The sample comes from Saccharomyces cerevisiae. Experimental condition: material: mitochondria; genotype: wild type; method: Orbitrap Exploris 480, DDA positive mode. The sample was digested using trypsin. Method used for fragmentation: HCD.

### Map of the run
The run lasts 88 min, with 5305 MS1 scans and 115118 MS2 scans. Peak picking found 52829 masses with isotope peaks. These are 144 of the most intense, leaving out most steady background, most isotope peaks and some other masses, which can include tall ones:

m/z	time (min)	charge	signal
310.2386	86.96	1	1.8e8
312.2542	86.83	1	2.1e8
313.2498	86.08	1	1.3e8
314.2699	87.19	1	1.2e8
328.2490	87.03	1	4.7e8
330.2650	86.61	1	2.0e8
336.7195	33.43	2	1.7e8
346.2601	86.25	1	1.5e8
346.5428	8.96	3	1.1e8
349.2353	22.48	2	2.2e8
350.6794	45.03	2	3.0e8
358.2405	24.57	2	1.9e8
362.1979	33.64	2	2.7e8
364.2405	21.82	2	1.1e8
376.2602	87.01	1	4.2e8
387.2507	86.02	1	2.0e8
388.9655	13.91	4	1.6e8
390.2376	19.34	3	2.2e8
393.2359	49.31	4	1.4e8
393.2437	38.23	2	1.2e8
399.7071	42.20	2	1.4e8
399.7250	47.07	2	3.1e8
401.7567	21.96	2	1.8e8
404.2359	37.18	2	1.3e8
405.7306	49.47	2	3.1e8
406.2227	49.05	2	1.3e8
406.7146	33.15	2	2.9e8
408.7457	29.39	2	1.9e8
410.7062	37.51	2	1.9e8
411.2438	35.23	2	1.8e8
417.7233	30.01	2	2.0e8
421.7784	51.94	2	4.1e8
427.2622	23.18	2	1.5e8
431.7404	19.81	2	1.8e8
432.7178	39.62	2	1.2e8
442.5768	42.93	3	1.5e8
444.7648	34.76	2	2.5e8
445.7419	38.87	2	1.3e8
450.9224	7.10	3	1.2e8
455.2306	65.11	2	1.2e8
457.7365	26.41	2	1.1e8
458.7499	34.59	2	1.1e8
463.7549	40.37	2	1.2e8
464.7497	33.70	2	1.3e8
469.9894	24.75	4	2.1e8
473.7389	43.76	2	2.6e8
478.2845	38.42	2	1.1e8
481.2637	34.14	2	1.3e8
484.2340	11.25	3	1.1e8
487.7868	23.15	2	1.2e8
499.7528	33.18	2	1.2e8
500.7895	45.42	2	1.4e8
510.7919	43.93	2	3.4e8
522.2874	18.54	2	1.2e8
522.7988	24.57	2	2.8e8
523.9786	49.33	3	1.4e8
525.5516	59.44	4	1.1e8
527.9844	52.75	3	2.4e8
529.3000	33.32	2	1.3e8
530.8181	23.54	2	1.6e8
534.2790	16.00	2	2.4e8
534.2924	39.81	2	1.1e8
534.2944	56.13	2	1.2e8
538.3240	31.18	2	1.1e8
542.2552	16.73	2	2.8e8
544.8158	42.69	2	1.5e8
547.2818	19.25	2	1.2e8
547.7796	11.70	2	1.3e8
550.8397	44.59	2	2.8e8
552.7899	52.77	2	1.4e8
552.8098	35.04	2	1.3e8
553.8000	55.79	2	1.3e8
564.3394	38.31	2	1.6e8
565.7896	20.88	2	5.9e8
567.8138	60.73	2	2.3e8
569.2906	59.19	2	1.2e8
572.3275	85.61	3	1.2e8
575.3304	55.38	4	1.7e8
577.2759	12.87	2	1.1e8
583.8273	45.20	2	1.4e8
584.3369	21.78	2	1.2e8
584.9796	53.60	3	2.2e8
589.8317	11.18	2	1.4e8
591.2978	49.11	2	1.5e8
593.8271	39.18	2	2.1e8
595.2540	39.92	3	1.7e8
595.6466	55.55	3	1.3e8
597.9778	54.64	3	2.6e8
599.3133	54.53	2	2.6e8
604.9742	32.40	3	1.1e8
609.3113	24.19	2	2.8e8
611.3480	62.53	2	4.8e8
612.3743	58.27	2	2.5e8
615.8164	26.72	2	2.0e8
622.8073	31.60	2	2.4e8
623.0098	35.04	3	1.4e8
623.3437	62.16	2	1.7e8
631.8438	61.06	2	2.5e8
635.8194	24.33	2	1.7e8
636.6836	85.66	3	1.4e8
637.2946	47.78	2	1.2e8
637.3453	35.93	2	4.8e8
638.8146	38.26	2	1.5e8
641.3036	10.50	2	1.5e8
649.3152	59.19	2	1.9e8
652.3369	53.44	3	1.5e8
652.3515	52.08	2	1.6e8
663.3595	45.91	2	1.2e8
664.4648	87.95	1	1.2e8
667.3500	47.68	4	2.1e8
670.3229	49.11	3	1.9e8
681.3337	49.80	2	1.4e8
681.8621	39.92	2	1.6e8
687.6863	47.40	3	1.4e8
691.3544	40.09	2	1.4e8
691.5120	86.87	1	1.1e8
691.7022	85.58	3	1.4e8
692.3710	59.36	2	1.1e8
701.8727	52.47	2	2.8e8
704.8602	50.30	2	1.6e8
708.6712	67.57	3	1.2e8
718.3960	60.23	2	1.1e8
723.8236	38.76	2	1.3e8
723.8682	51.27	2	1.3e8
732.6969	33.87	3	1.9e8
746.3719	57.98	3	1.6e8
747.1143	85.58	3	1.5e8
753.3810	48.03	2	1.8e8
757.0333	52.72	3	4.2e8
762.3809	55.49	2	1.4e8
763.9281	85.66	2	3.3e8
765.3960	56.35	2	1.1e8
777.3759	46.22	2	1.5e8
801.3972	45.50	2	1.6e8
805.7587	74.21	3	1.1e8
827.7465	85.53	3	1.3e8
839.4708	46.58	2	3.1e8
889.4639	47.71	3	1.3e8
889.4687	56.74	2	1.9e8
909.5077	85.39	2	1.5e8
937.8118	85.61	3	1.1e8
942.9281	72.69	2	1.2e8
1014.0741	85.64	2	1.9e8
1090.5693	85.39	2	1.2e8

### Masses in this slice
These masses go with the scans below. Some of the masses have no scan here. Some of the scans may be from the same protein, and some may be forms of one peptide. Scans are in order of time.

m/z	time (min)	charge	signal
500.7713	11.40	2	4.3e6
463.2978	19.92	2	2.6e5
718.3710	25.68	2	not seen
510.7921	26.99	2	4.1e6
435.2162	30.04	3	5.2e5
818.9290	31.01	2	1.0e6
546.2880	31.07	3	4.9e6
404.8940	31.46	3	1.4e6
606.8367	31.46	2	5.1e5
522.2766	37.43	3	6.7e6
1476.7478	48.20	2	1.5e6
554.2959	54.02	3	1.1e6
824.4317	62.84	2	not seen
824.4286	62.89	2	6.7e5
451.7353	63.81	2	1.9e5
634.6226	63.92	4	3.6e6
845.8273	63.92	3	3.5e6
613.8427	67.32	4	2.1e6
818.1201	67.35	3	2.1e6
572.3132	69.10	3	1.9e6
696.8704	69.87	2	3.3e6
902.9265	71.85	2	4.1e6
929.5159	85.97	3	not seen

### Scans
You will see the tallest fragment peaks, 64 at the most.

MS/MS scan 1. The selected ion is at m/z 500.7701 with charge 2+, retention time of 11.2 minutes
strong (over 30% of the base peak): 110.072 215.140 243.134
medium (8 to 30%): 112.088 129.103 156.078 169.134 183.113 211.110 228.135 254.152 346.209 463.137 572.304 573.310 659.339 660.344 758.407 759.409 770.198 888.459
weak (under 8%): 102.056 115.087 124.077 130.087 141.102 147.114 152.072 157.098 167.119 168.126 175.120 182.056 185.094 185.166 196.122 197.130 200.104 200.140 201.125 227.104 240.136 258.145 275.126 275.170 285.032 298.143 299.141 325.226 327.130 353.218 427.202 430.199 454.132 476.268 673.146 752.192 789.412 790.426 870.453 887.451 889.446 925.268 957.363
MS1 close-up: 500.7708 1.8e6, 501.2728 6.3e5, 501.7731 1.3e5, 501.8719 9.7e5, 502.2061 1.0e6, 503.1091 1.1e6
Possible peptides:
1. IEVSPEAQK (0.99)
Protein: C-1-tetrahydrofolate synthase, mitochondrial (MIS1, P09440)
Labelled peaks: 215.140 [a2]; 243.134 [b2]; 129.103 [y1-H2O]; 572.304 [y5]; 659.339 [y6]; 346.209 [y3]; 758.407 [y7]; 147.114 [y1]; 102.056 [imm. E]; 275.170 [y2]; 298.143 [PEA internal]; 258.145 [y2-NH3]; 130.087 [y1-NH3]; 887.451 [y8]

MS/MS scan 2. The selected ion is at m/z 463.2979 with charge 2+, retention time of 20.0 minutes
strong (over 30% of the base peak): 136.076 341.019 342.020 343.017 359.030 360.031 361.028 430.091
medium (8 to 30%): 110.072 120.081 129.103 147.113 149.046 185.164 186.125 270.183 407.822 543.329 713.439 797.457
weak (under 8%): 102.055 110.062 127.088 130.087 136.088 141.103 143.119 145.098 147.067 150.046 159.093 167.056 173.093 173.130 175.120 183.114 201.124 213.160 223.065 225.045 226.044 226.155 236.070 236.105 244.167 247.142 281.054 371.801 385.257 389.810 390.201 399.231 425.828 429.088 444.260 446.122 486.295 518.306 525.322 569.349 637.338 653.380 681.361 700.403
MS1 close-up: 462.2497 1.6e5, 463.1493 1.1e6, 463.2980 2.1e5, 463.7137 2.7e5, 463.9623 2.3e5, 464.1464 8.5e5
Possible peptides:
1. LVNNKLPK (0.40)
Protein: E3 ubiquitin-protein ligase SNT2 (SNT2, P53127), if the peptide is right
Labelled peaks: 129.103 [y1-H2O]; 185.164 [a2]; 147.113 [y1]; 713.439 [y6]; 130.087 [y1-NH3]; 244.167 [y2]; 213.160 [b2]; 569.349 [b5]; 226.155 [y2-H2O]

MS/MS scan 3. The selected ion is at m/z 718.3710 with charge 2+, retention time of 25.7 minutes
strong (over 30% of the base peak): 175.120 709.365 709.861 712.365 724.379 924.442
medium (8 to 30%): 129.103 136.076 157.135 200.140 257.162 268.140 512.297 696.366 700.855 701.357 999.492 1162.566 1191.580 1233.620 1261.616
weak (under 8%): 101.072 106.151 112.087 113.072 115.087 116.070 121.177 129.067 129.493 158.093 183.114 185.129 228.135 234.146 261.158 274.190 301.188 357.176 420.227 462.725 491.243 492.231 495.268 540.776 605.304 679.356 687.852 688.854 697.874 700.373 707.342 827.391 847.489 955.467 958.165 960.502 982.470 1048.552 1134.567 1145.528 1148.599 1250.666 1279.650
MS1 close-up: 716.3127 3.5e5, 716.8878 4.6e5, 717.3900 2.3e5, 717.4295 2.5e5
Possible peptides:
1. QVGARPDSSTYVR (0.99)
Protein: C-1-tetrahydrofolate synthase, mitochondrial (MIS1, P09440)
Labelled peaks: 709.861 [precursor-NH3(2+)]; 709.365 [precursor-H2O(2+)]; 175.120 [y1]; 712.365 [y6]; 924.442 [y8]; 724.379 [b7]; 1191.580 [y11-NH3]; 136.076 [imm. Y]; 200.140 [a2]; 1261.616 [b12]; 1233.620 [a12]; 1162.566 [b11]; 257.162 [a3]; 999.492 [b10]; 512.297 [b5]; 158.093 [y1-NH3]; 1134.567 [y10-NH3]; 491.243 [b10-H2O(2+)]; 101.072 [a1]; 228.135 [b2]; 707.342 [b7-NH3]; 112.087 [imm. R-NH3]; 827.391 [y7]; 129.067 [GA internal]; 1145.528 [b11-NH3]; 274.190 [y2]; 982.470 [b10-NH3]; 495.268 [b5-NH3]; 420.227 [y3-NH3]; 462.725 [y8(2+)]; 540.776 [y9(2+)]

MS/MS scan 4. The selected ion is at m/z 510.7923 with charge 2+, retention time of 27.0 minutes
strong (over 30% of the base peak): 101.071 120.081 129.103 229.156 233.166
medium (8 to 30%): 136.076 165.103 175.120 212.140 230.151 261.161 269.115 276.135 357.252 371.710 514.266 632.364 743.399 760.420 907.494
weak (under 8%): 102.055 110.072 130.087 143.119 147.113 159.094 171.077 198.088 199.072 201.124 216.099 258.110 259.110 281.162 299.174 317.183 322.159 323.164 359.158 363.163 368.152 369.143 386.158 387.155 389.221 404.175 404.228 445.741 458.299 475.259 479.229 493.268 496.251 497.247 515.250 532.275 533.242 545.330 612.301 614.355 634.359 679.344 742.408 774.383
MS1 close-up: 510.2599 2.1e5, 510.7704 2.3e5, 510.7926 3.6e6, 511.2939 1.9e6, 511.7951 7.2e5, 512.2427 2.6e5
Possible peptides:
1. IFQSSTKPL (0.99)
Protein: Cytochrome c oxidase subunit 7, mitochondrial (COX7, P10174)
Labelled peaks: 120.081 [imm. F]; 233.166 [a2]; 229.156 [y2]; 101.071 [imm. Q]; 230.151 [TK internal]; 632.364 [y6]; 276.135 [FQ internal]; 261.161 [b2]; 743.399 [y7-NH3]; 371.710 [y7-H2O(2+)]; 760.420 [y7]; 212.140 [TK-H2O internal]; 357.252 [y3]; 907.494 [y8]; 742.408 [y7-H2O]; 216.099 [QS internal]; 545.330 [y5]; 317.183 [STK internal]; 198.088 [QS-H2O internal]; 389.221 [b3]; 445.741 [y8-NH3(2+)]; 458.299 [y4]; 299.174 [STK-H2O internal]; 614.355 [y6-H2O]

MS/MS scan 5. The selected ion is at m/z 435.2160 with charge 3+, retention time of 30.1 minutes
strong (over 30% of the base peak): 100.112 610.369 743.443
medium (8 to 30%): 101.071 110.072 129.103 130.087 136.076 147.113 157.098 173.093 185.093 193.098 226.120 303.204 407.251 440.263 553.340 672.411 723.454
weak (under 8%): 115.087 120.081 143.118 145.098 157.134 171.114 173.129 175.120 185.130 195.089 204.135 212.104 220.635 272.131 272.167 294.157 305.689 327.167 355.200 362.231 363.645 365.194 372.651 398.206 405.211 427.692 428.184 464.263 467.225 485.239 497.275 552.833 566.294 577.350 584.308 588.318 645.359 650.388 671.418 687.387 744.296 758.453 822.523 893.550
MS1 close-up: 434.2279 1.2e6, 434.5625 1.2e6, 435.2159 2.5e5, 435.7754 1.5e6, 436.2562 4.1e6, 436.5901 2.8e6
Possible peptides:
1. TDGHFDLINSGK (0.90)
Protein: Required for respiratory growth protein 7, mitochondrial (RRG7, Q08774)
Labelled peaks: 110.072 [imm. H]; 129.103 [y1-H2O]; 147.113 [y1]; 130.087 [y1-NH3]; 120.081 [imm. F]; 365.194 [y7-NH3(2+)]; 405.211 [y4]; 204.135 [y2]

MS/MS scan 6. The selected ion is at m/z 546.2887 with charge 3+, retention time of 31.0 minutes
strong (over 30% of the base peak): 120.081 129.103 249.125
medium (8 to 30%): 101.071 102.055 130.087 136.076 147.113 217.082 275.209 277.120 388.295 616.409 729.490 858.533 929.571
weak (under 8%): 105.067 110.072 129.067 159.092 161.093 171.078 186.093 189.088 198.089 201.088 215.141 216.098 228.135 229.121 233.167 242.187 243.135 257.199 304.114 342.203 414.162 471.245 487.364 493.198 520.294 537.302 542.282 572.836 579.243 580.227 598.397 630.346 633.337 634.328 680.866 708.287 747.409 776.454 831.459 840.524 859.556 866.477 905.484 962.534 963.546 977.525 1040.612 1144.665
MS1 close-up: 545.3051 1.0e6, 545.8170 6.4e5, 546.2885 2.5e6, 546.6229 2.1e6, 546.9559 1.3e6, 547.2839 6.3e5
Possible peptides:
1. FETDSQAEIEVIKK (0.99)
Protein: C-1-tetrahydrofolate synthase, mitochondrial (MIS1, P09440)
Labelled peaks: 120.081 [imm. F]; 129.103 [y1-H2O]; 249.125 [a2]; 929.571 [y8]; 277.120 [b2]; 102.055 [imm. E]; 275.209 [y2]; 858.533 [y7]; 147.113 [y1]; 616.409 [y5]; 729.490 [y6]; 130.087 [y1-NH3]; 217.082 [TD internal]; 101.071 [imm. Q]; 388.295 [y3]; 487.364 [y4]; 216.098 [SQ internal]; 189.088 [TD-CO internal]; 242.187 [IK internal]; 680.866 [y12(2+)]; 342.203 [IEV internal]; 572.836 [y10(2+)]; 243.135 [EI internal]; 1144.665 [y10]; 493.198 [b4]; 215.141 [EI-CO internal]; 1040.612 [y9-NH3]; 580.227 [b5]; 201.088 [AE internal]; 229.121 [EV internal]; 598.397 [y5-H2O]; 630.346 [y11(2+)]; 471.245 [EIEV internal]; 257.199 [y2-H2O]; 198.089 [SQ-H2O internal]; 304.114 [TDS internal]; 840.524 [y7-H2O]; 708.287 [b6]

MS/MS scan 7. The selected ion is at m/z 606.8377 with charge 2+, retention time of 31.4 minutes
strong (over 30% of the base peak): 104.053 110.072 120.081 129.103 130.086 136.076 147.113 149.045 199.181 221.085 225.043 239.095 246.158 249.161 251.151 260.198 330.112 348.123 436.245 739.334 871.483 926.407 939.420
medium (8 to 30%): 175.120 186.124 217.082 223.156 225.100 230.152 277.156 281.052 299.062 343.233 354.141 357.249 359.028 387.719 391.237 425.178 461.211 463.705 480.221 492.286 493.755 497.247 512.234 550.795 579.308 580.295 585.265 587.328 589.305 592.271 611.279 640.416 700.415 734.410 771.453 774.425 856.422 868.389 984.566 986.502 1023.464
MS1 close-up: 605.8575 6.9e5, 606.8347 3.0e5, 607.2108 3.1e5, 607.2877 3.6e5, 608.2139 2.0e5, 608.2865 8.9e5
Possible peptides:
1. IIDHTFEPLK (0.99)
Protein: Required for respiratory growth protein 7, mitochondrial (RRG7, Q08774)
Labelled peaks: 129.103 [y1-H2O]; 110.072 [imm. H]; 147.113 [y1]; 260.198 [y2]; 871.483 [y7]; 120.081 [imm. F]; 436.245 [y7(2+)]; 199.181 [a2]; 130.086 [y1-NH3]; 357.249 [y3]; 856.422 [b7]; 354.141 [DHT internal]; 986.502 [y8]; 734.410 [y6]; 493.755 [y8(2+)]

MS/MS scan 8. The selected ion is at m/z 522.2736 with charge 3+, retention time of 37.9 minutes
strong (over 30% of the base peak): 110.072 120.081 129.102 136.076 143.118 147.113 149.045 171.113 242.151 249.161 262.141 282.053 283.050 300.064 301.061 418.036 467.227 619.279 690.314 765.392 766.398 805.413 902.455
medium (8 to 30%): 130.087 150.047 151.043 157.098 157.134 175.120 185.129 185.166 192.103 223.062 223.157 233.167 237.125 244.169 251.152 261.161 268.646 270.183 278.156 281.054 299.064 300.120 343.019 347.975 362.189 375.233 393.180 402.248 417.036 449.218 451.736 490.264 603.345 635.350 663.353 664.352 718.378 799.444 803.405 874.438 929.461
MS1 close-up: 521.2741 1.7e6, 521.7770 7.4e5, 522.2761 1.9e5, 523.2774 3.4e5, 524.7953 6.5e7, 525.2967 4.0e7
Possible peptides:
1. HLESPVPSDIDISR (0.99)
Protein: C-1-tetrahydrofolate synthase, mitochondrial (MIS1, P09440)
Labelled peaks: 467.227 [b4]; 902.455 [y8]; 110.072 [imm. H]; 805.413 [y7]; 718.378 [y6]; 175.120 [y1]; 663.353 [b6]; 451.736 [y8(2+)]; 251.152 [b2]; 449.218 [b4-H2O]; 603.345 [y5]; 223.157 [a2]; 490.264 [y4]; 300.120 [PSD internal]; 237.125 [y4-NH3(2+)]

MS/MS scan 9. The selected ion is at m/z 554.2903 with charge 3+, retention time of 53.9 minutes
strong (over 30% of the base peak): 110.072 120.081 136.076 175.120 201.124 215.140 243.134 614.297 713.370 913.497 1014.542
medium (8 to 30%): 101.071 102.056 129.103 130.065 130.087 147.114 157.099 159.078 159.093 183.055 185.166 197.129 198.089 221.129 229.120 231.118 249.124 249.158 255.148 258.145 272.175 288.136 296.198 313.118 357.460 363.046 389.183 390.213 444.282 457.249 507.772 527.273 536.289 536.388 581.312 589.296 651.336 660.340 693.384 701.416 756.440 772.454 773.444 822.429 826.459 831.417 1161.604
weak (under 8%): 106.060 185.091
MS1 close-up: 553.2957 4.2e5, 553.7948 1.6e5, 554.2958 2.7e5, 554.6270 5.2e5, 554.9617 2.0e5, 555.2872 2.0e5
Possible peptides:
1. ELVGTFTSLVSHSQR (0.90)
Protein: Required for respiratory growth protein 7, mitochondrial (RRG7, Q08774)
Labelled peaks: 201.124 [SL internal]; 215.140 [a2]; 120.081 [imm. F]; 614.297 [y5]; 713.370 [y6]; 913.497 [y8]; 243.134 [b2]; 1014.542 [y9]; 110.072 [imm. H]; 175.120 [y1]; 129.103 [VG-CO internal]; 826.459 [y7]; 581.312 [y10(2+)]; 390.213 [y3]; 457.249 [y8(2+)]; 221.129 [TF-CO internal]; 507.772 [y9(2+)]; 660.340 [y12(2+)]; 527.273 [y4]; 157.099 [VG internal]; 101.071 [imm. Q]; 102.056 [a1]; 651.336 [y12-H2O(2+)]; 159.078 [GT internal]; 249.124 [TF internal]; 1161.604 [y10]; 258.145 [VGT internal]

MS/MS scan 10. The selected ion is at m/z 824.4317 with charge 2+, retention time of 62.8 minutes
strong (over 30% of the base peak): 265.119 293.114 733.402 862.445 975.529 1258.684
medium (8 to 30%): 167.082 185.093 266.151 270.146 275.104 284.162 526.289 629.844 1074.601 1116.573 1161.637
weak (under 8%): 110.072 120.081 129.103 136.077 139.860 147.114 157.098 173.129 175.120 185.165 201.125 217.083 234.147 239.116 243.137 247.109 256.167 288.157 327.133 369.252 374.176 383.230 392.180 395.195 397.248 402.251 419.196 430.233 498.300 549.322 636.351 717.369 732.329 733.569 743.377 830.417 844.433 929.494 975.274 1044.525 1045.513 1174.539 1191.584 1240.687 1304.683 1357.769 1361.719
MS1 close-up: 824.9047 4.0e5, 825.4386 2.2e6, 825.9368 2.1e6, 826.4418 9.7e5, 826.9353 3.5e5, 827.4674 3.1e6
Possible peptides:
1. ISSLMPNLEMASNIK (0.90)
Protein: Required for respiratory growth protein 7, mitochondrial (RRG7, Q08774)
Labelled peaks: 1116.573 [y10]; 270.146 [b3-H2O]; 129.103 [y1-H2O]; 288.157 [b3]; 147.114 [y1]; 201.125 [b2]; 383.230 [b4-H2O]; 173.129 [a2]; 743.377 [b7]

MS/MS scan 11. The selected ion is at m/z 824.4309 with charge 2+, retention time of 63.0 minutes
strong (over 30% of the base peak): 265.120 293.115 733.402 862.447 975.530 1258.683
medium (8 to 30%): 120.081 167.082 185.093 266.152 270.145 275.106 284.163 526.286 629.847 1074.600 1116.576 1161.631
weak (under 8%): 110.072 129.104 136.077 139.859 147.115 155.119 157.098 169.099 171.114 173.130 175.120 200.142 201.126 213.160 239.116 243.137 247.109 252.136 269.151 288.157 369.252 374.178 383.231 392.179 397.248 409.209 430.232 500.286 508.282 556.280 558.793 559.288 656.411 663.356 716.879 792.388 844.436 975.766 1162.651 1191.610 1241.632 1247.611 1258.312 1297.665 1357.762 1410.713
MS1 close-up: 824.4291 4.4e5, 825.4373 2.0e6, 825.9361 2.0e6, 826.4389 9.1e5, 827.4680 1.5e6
Same precursor as scan 10 and at about the same time. The peaks in common include that scan's b2, b3, y1 and y10.
Possible peptides:
1. ISSLMPNLEMASNIK (0.90)
Protein: Required for respiratory growth protein 7, mitochondrial (RRG7, Q08774)
Labelled peaks: 1116.576 [y10]; 270.145 [b3-H2O]; 288.157 [b3]; 383.231 [b4-H2O]; 201.126 [b2]; 129.104 [y1-H2O]; 147.115 [y1]; 792.388 [y7]; 1247.611 [y11]; 663.356 [y6]; 558.793 [y10(2+)]; 173.130 [a2]

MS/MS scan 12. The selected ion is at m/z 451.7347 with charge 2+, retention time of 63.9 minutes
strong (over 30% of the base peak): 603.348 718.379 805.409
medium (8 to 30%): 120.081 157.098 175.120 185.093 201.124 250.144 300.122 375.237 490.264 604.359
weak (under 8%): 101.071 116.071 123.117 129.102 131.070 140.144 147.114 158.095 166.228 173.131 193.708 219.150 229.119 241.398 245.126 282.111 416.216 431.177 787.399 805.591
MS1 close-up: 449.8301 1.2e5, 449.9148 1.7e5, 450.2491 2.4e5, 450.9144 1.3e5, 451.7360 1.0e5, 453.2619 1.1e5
Against scan 8, this peptide measures about 662.34 Da lighter. Shared peaks include scan 8's y1, y4, y5, y6 and y7.
Possible peptides:
1. PSDIDISR (0.99)
Protein: C-1-tetrahydrofolate synthase, mitochondrial (MIS1, P09440) (or a close relative)
Labelled peaks: 805.409 [y7]; 718.379 [y6]; 603.348 [y5]; 157.098 [a2]; 375.237 [y3]; 300.122 [b3]; 490.264 [y4]; 175.120 [y1]; 185.093 [b2]; 201.124 [IS internal]; 787.399 [y7-H2O]; 431.177 [SDID internal]; 245.126 [y2-NH3]; 282.111 [b3-H2O]; 229.119 [DI internal]; 173.131 [IS-CO internal]; 158.095 [y1-NH3]

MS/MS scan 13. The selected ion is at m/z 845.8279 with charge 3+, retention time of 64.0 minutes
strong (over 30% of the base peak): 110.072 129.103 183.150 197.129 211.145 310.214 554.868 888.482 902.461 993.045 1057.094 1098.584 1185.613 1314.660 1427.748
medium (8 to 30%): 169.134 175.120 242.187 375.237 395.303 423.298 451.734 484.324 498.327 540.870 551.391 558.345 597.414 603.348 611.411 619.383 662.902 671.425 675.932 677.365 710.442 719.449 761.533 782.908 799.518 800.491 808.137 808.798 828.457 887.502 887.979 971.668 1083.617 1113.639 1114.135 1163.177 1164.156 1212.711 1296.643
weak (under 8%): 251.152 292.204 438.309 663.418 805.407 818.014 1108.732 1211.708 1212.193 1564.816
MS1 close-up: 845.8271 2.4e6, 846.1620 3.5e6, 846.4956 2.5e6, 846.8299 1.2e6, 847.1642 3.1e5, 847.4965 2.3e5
Compared with scan 8, this peptide measures about 970.66 Da heavier. Recurring here: that scan's y1, y5, y7, y8 and y8(2+).
Possible peptides:
1. LPVIKPLPLHLESPVPSDIDISR (0.99)
Protein: C-1-tetrahydrofolate synthase, mitochondrial (MIS1, P09440)
Labelled peaks: 902.461 [y8]; 1098.584 [y10]; 310.214 [b3]; 1185.613 [y11]; 211.145 [b2]; 1314.660 [y12]; 993.045 [y18(2+)]; 110.072 [imm. H]; 554.868 [b10(2+)]; 197.129 [PV internal]; 183.150 [a2]; 1427.748 [y13]; 888.482 [y16(2+)+i]; 1057.094 [y19(2+)]; 603.348 [y5]; 375.237 [y3]; 887.979 [y16(2+)]; 423.298 [b4]; 169.134 [PV-CO internal]; 395.303 [a4]; 675.932 [b12(2+)]; 1114.135 [y20(2+)+i]; 611.411 [b11(2+)]; 451.734 [y8(2+)]; 242.187 [IK internal]; 719.449 [b13(2+)]; 782.908 [y14(2+)]; 971.668 [b9]; 1113.639 [y20(2+)]; 710.442 [b13-H2O(2+)]; 1163.177 [y21(2+)]; 551.391 [b5]; 558.345 [PLPLH internal]; 808.137 [y22(3+)]; 671.425 [PLPLHL internal]; 1296.643 [y12-H2O]; 175.120 [y1]; 677.365 [PLHLES internal]; 761.533 [b7]; 292.204 [b3-H2O]; 438.309 [PVIK internal]; 1211.708 [y22(2+)]; 1564.816 [y14]; 805.407 [y7]; 251.152 [LH internal]; 1108.732 [b10]

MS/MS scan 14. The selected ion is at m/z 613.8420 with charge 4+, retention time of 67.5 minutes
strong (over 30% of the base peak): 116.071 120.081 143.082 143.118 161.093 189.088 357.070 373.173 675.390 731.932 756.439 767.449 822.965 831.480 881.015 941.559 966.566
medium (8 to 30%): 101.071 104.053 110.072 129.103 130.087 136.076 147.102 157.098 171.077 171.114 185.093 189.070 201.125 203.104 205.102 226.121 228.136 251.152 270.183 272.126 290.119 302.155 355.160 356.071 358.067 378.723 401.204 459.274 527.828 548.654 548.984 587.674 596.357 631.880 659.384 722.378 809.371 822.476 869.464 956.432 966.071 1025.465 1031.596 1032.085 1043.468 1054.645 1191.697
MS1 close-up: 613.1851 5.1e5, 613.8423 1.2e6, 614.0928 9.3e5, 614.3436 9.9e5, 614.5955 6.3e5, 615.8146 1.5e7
Possible peptides:
1. STTTMGLVQALSAHLGKPSIANVR (0.99)
Protein: C-1-tetrahydrofolate synthase, mitochondrial (MIS1, P09440)
Labelled peaks: 756.439 [y7]; 767.449 [y15(2+)]; 831.480 [y16(2+)]; 941.559 [y9]; 822.965 [y16-NH3(2+)]; 881.015 [y17(2+)]; 161.093 [a2]; 675.390 [y13(2+)]; 731.932 [y14(2+)]; 143.118 [GL-CO internal]; 966.566 [y19(2+)+i]; 189.088 [b2]; 373.173 [b4-H2O]; 171.077 [b2-H2O]; 1054.645 [y10]; 110.072 [imm. H]; 185.093 [PS internal]; 157.098 [PS-CO internal]; 272.126 [b3-H2O]; 101.071 [imm. Q]; 104.053 [imm. M]; 290.119 [TMG internal]; 228.136 [VQ internal]; 966.071 [y19(2+)]; 596.357 [y11(2+)]; 171.114 [GL internal]; 203.104 [TT internal]; 459.274 [y4]; 659.384 [y6]; 1031.596 [y20(2+)]; 378.723 [y7(2+)]; 1191.697 [y11]; 189.070 [MG internal]; 822.476 [y16-H2O(2+)]; 527.828 [y10(2+)]; 302.155 [MGL internal]; 251.152 [HL internal]; 631.880 [y12(2+)]; 201.125 [LS internal]; 270.183 [GLV internal]; 587.674 [y17(3+)]

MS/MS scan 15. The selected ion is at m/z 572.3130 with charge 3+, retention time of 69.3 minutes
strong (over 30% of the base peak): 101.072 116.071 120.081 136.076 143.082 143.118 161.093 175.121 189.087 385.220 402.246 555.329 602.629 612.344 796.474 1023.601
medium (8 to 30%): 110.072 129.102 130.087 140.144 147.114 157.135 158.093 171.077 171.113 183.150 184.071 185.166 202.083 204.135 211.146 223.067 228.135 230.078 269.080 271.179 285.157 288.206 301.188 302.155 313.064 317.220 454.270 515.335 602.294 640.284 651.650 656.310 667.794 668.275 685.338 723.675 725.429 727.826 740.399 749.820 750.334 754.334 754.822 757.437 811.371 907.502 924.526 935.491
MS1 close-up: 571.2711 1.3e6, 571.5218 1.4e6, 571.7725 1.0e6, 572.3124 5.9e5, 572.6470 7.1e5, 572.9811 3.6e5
Compared with scan 14, this peptide measures about 737.42 Da lighter. The peaks in common include that scan's b2. Shifted by that mass: scan 14's y9 to 204.135 (y2 here), y10 to 317.220 (y3 here), y11 to 454.270 (y4 here).
Possible peptides:
1. STTTMGLVQALSAHLGK (0.99)
Protein: C-1-tetrahydrofolate synthase, mitochondrial (MIS1, P09440)
Labelled peaks: 612.344 [y6]; 796.474 [y8]; 161.093 [a2]; 101.072 [imm. Q]; 1023.601 [y10]; 189.087 [b2]; 924.526 [y9]; 725.429 [y7]; 907.502 [y9-NH3]; 171.077 [b2-H2O]; 129.102 [y1-H2O]; 130.087 [y1-NH3]; 110.072 [imm. H]; 147.114 [y1]; 302.155 [MGL internal]; 454.270 [y4]; 317.220 [y3]; 204.135 [y2]

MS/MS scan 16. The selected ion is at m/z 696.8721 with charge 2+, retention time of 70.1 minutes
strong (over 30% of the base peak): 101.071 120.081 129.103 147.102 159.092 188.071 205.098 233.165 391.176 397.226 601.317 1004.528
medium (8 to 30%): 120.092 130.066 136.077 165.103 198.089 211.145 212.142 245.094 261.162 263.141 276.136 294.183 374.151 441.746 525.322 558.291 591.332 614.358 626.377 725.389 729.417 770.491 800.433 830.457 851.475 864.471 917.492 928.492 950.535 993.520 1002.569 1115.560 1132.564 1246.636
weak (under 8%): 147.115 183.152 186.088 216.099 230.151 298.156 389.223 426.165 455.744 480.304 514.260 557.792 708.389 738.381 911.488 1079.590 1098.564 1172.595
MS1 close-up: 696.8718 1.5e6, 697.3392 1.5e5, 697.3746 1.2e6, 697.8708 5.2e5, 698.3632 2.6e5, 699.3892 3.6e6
Compared with scan 4, the neutral mass is about 372.16 Da heavier. Shared peaks include scan 4's b2 and b3. Moved by the same mass: that scan's y2 to 601.317 (y4 here), y3 to 729.417 (y5 here), y4 to 830.457 (y6 here), y5 to 917.492 (y7 here), y6 to 1004.528 (y8 here).
Possible peptides:
1. IFQSSTKPLWW (0.99)
Protein: Cytochrome c oxidase subunit 7, mitochondrial (COX7, P10174)
Labelled peaks: 120.081 [imm. F]; 233.165 [a2]; 101.071 [imm. Q]; 159.092 [imm. W]; 601.317 [y4]; 391.176 [y2]; 1004.528 [y8]; 205.098 [y1]; 397.226 [PLW internal]; 261.162 [b2]; 276.136 [FQ internal]; 525.322 [KPLW internal]; 211.145 [PL internal]; 1115.560 [y9-NH3]; 729.417 [y5]; 917.492 [y7]; 198.089 [QS-H2O internal]; 830.457 [y6]; 1002.569 [b9]; 212.142 [TK-H2O internal]; 558.291 [y9-NH3(2+)]; 557.792 [y9-H2O(2+)]; 216.099 [QS internal]; 389.223 [b3]; 183.152 [PL-CO internal]; 230.151 [TK internal]

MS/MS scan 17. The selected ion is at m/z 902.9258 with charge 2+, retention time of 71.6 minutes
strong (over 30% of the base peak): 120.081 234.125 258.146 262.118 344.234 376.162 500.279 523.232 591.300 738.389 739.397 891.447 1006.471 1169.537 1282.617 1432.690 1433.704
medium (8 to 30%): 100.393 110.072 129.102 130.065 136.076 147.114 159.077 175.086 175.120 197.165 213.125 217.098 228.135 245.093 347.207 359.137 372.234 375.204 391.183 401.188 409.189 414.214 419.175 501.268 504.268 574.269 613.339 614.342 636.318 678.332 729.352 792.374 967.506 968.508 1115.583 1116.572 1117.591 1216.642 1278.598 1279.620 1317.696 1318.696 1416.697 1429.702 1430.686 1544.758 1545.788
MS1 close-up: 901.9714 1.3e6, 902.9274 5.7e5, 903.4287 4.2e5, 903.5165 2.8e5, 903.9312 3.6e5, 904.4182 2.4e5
Possible peptides:
1. NFNFLYDVNSSIEDK (0.99)
Protein: C-1-tetrahydrofolate synthase, mitochondrial (MIS1, P09440)
Labelled peaks: 262.118 [b2]; 1169.537 [y10]; 234.125 [a2]; 1282.617 [y11]; 120.081 [imm. F]; 1006.471 [y9]; 376.162 [b3]; 523.232 [b4]; 591.300 [y5]; 891.447 [y8]; 792.374 [y7]; 678.332 [y6]; 391.183 [y3]; 1429.702 [y12]; 504.268 [y4]; 359.137 [b3-NH3]; 375.204 [NFL internal]; 129.102 [y1-H2O]; 136.076 [imm. Y]; 147.114 [y1]; 245.093 [b2-NH3]; 636.318 [b5]; 409.189 [FNF internal]; 574.269 [y5-NH3]

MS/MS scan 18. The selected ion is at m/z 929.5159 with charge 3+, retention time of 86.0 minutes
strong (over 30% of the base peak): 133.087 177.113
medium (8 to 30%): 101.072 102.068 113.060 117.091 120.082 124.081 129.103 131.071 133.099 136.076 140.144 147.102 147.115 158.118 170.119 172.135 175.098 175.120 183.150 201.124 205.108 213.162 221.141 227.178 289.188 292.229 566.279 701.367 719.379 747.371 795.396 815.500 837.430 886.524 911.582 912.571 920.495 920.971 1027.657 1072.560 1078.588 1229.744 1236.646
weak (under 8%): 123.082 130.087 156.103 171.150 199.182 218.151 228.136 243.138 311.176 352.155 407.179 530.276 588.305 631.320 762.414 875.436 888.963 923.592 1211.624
Possible peptides:
1. TSYITPVPGGVGPMTVAMLVSNVLLAAK (0.90)
Protein: C-1-tetrahydrofolate synthase, mitochondrial (MIS1, P09440)
Labelled peaks: 136.076 [imm. Y]; 147.115 [y1]; 129.103 [y1-H2O]; 566.279 [b5]; 289.188 [y3]; 1027.657 [y10]; 201.124 [y2-NH3]; 815.500 [y8]; 1072.560 [b11]; 1229.744 [y12]; 762.414 [b7]; 352.155 [b3]; 130.087 [y1-NH3]; 218.151 [y2]

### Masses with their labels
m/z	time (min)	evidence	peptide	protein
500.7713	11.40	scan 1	IEVSPEAQK	MIS1
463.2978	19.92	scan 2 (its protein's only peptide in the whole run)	LVNNKLPK (only a guess)	SNT2, if the peptide is right (rests on one peptide)
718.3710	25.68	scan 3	QVGARPDSSTYVR	MIS1
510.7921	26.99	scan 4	IFQSSTKPL	COX7
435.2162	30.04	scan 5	TDGHFDLINSGK	RRG7
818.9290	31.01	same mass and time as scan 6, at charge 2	FETDSQAEIEVIKK	MIS1
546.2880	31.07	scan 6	FETDSQAEIEVIKK	MIS1
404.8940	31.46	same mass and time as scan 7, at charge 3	IIDHTFEPLK	RRG7
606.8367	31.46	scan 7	IIDHTFEPLK	RRG7
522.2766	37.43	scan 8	HLESPVPSDIDISR	MIS1
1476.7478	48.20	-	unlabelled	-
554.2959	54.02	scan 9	ELVGTFTSLVSHSQR	RRG7
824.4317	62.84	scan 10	ISSLMPNLEMASNIK	RRG7
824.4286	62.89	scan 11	ISSLMPNLEMASNIK	RRG7
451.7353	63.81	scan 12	PSDIDISR	MIS1 (or a close relative)
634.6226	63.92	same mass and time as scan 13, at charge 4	LPVIKPLPLHLESPVPSDIDISR	MIS1
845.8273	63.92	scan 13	LPVIKPLPLHLESPVPSDIDISR	MIS1
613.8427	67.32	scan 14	STTTMGLVQALSAHLGKPSIANVR	MIS1
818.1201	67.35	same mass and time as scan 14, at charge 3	STTTMGLVQALSAHLGKPSIANVR	MIS1
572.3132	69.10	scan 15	STTTMGLVQALSAHLGK	MIS1
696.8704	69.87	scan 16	IFQSSTKPLWW	COX7
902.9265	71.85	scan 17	NFNFLYDVNSSIEDK	MIS1
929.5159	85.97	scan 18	TSYITPVPGGVGPMTVAMLVSNVLLAAK	MIS1

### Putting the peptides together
- Scans 1, 3, 6, 8, 12, 13, 14, 15, 17 and 18: 10 peptides of C-1-tetrahydrofolate synthase, mitochondrial (MIS1, P09440). These scans cover residues 73-85, 294-321, 330-352, 415-438, 800-813, 852-866 and 880-888 of its 975 residues. 1 of the peptides could also come from a close relative.
- Scans 4 and 16: 2 peptides of Cytochrome c oxidase subunit 7, mitochondrial (COX7, P10174). These scans cover residues 11-21 of its 60 residues.
- Scans 5, 7, 9, 10 and 11: 4 peptides of Required for respiratory growth protein 7, mitochondrial (RRG7, Q08774). These scans cover residues 80-94, 111-120, 140-154 and 194-205 of its 242 residues.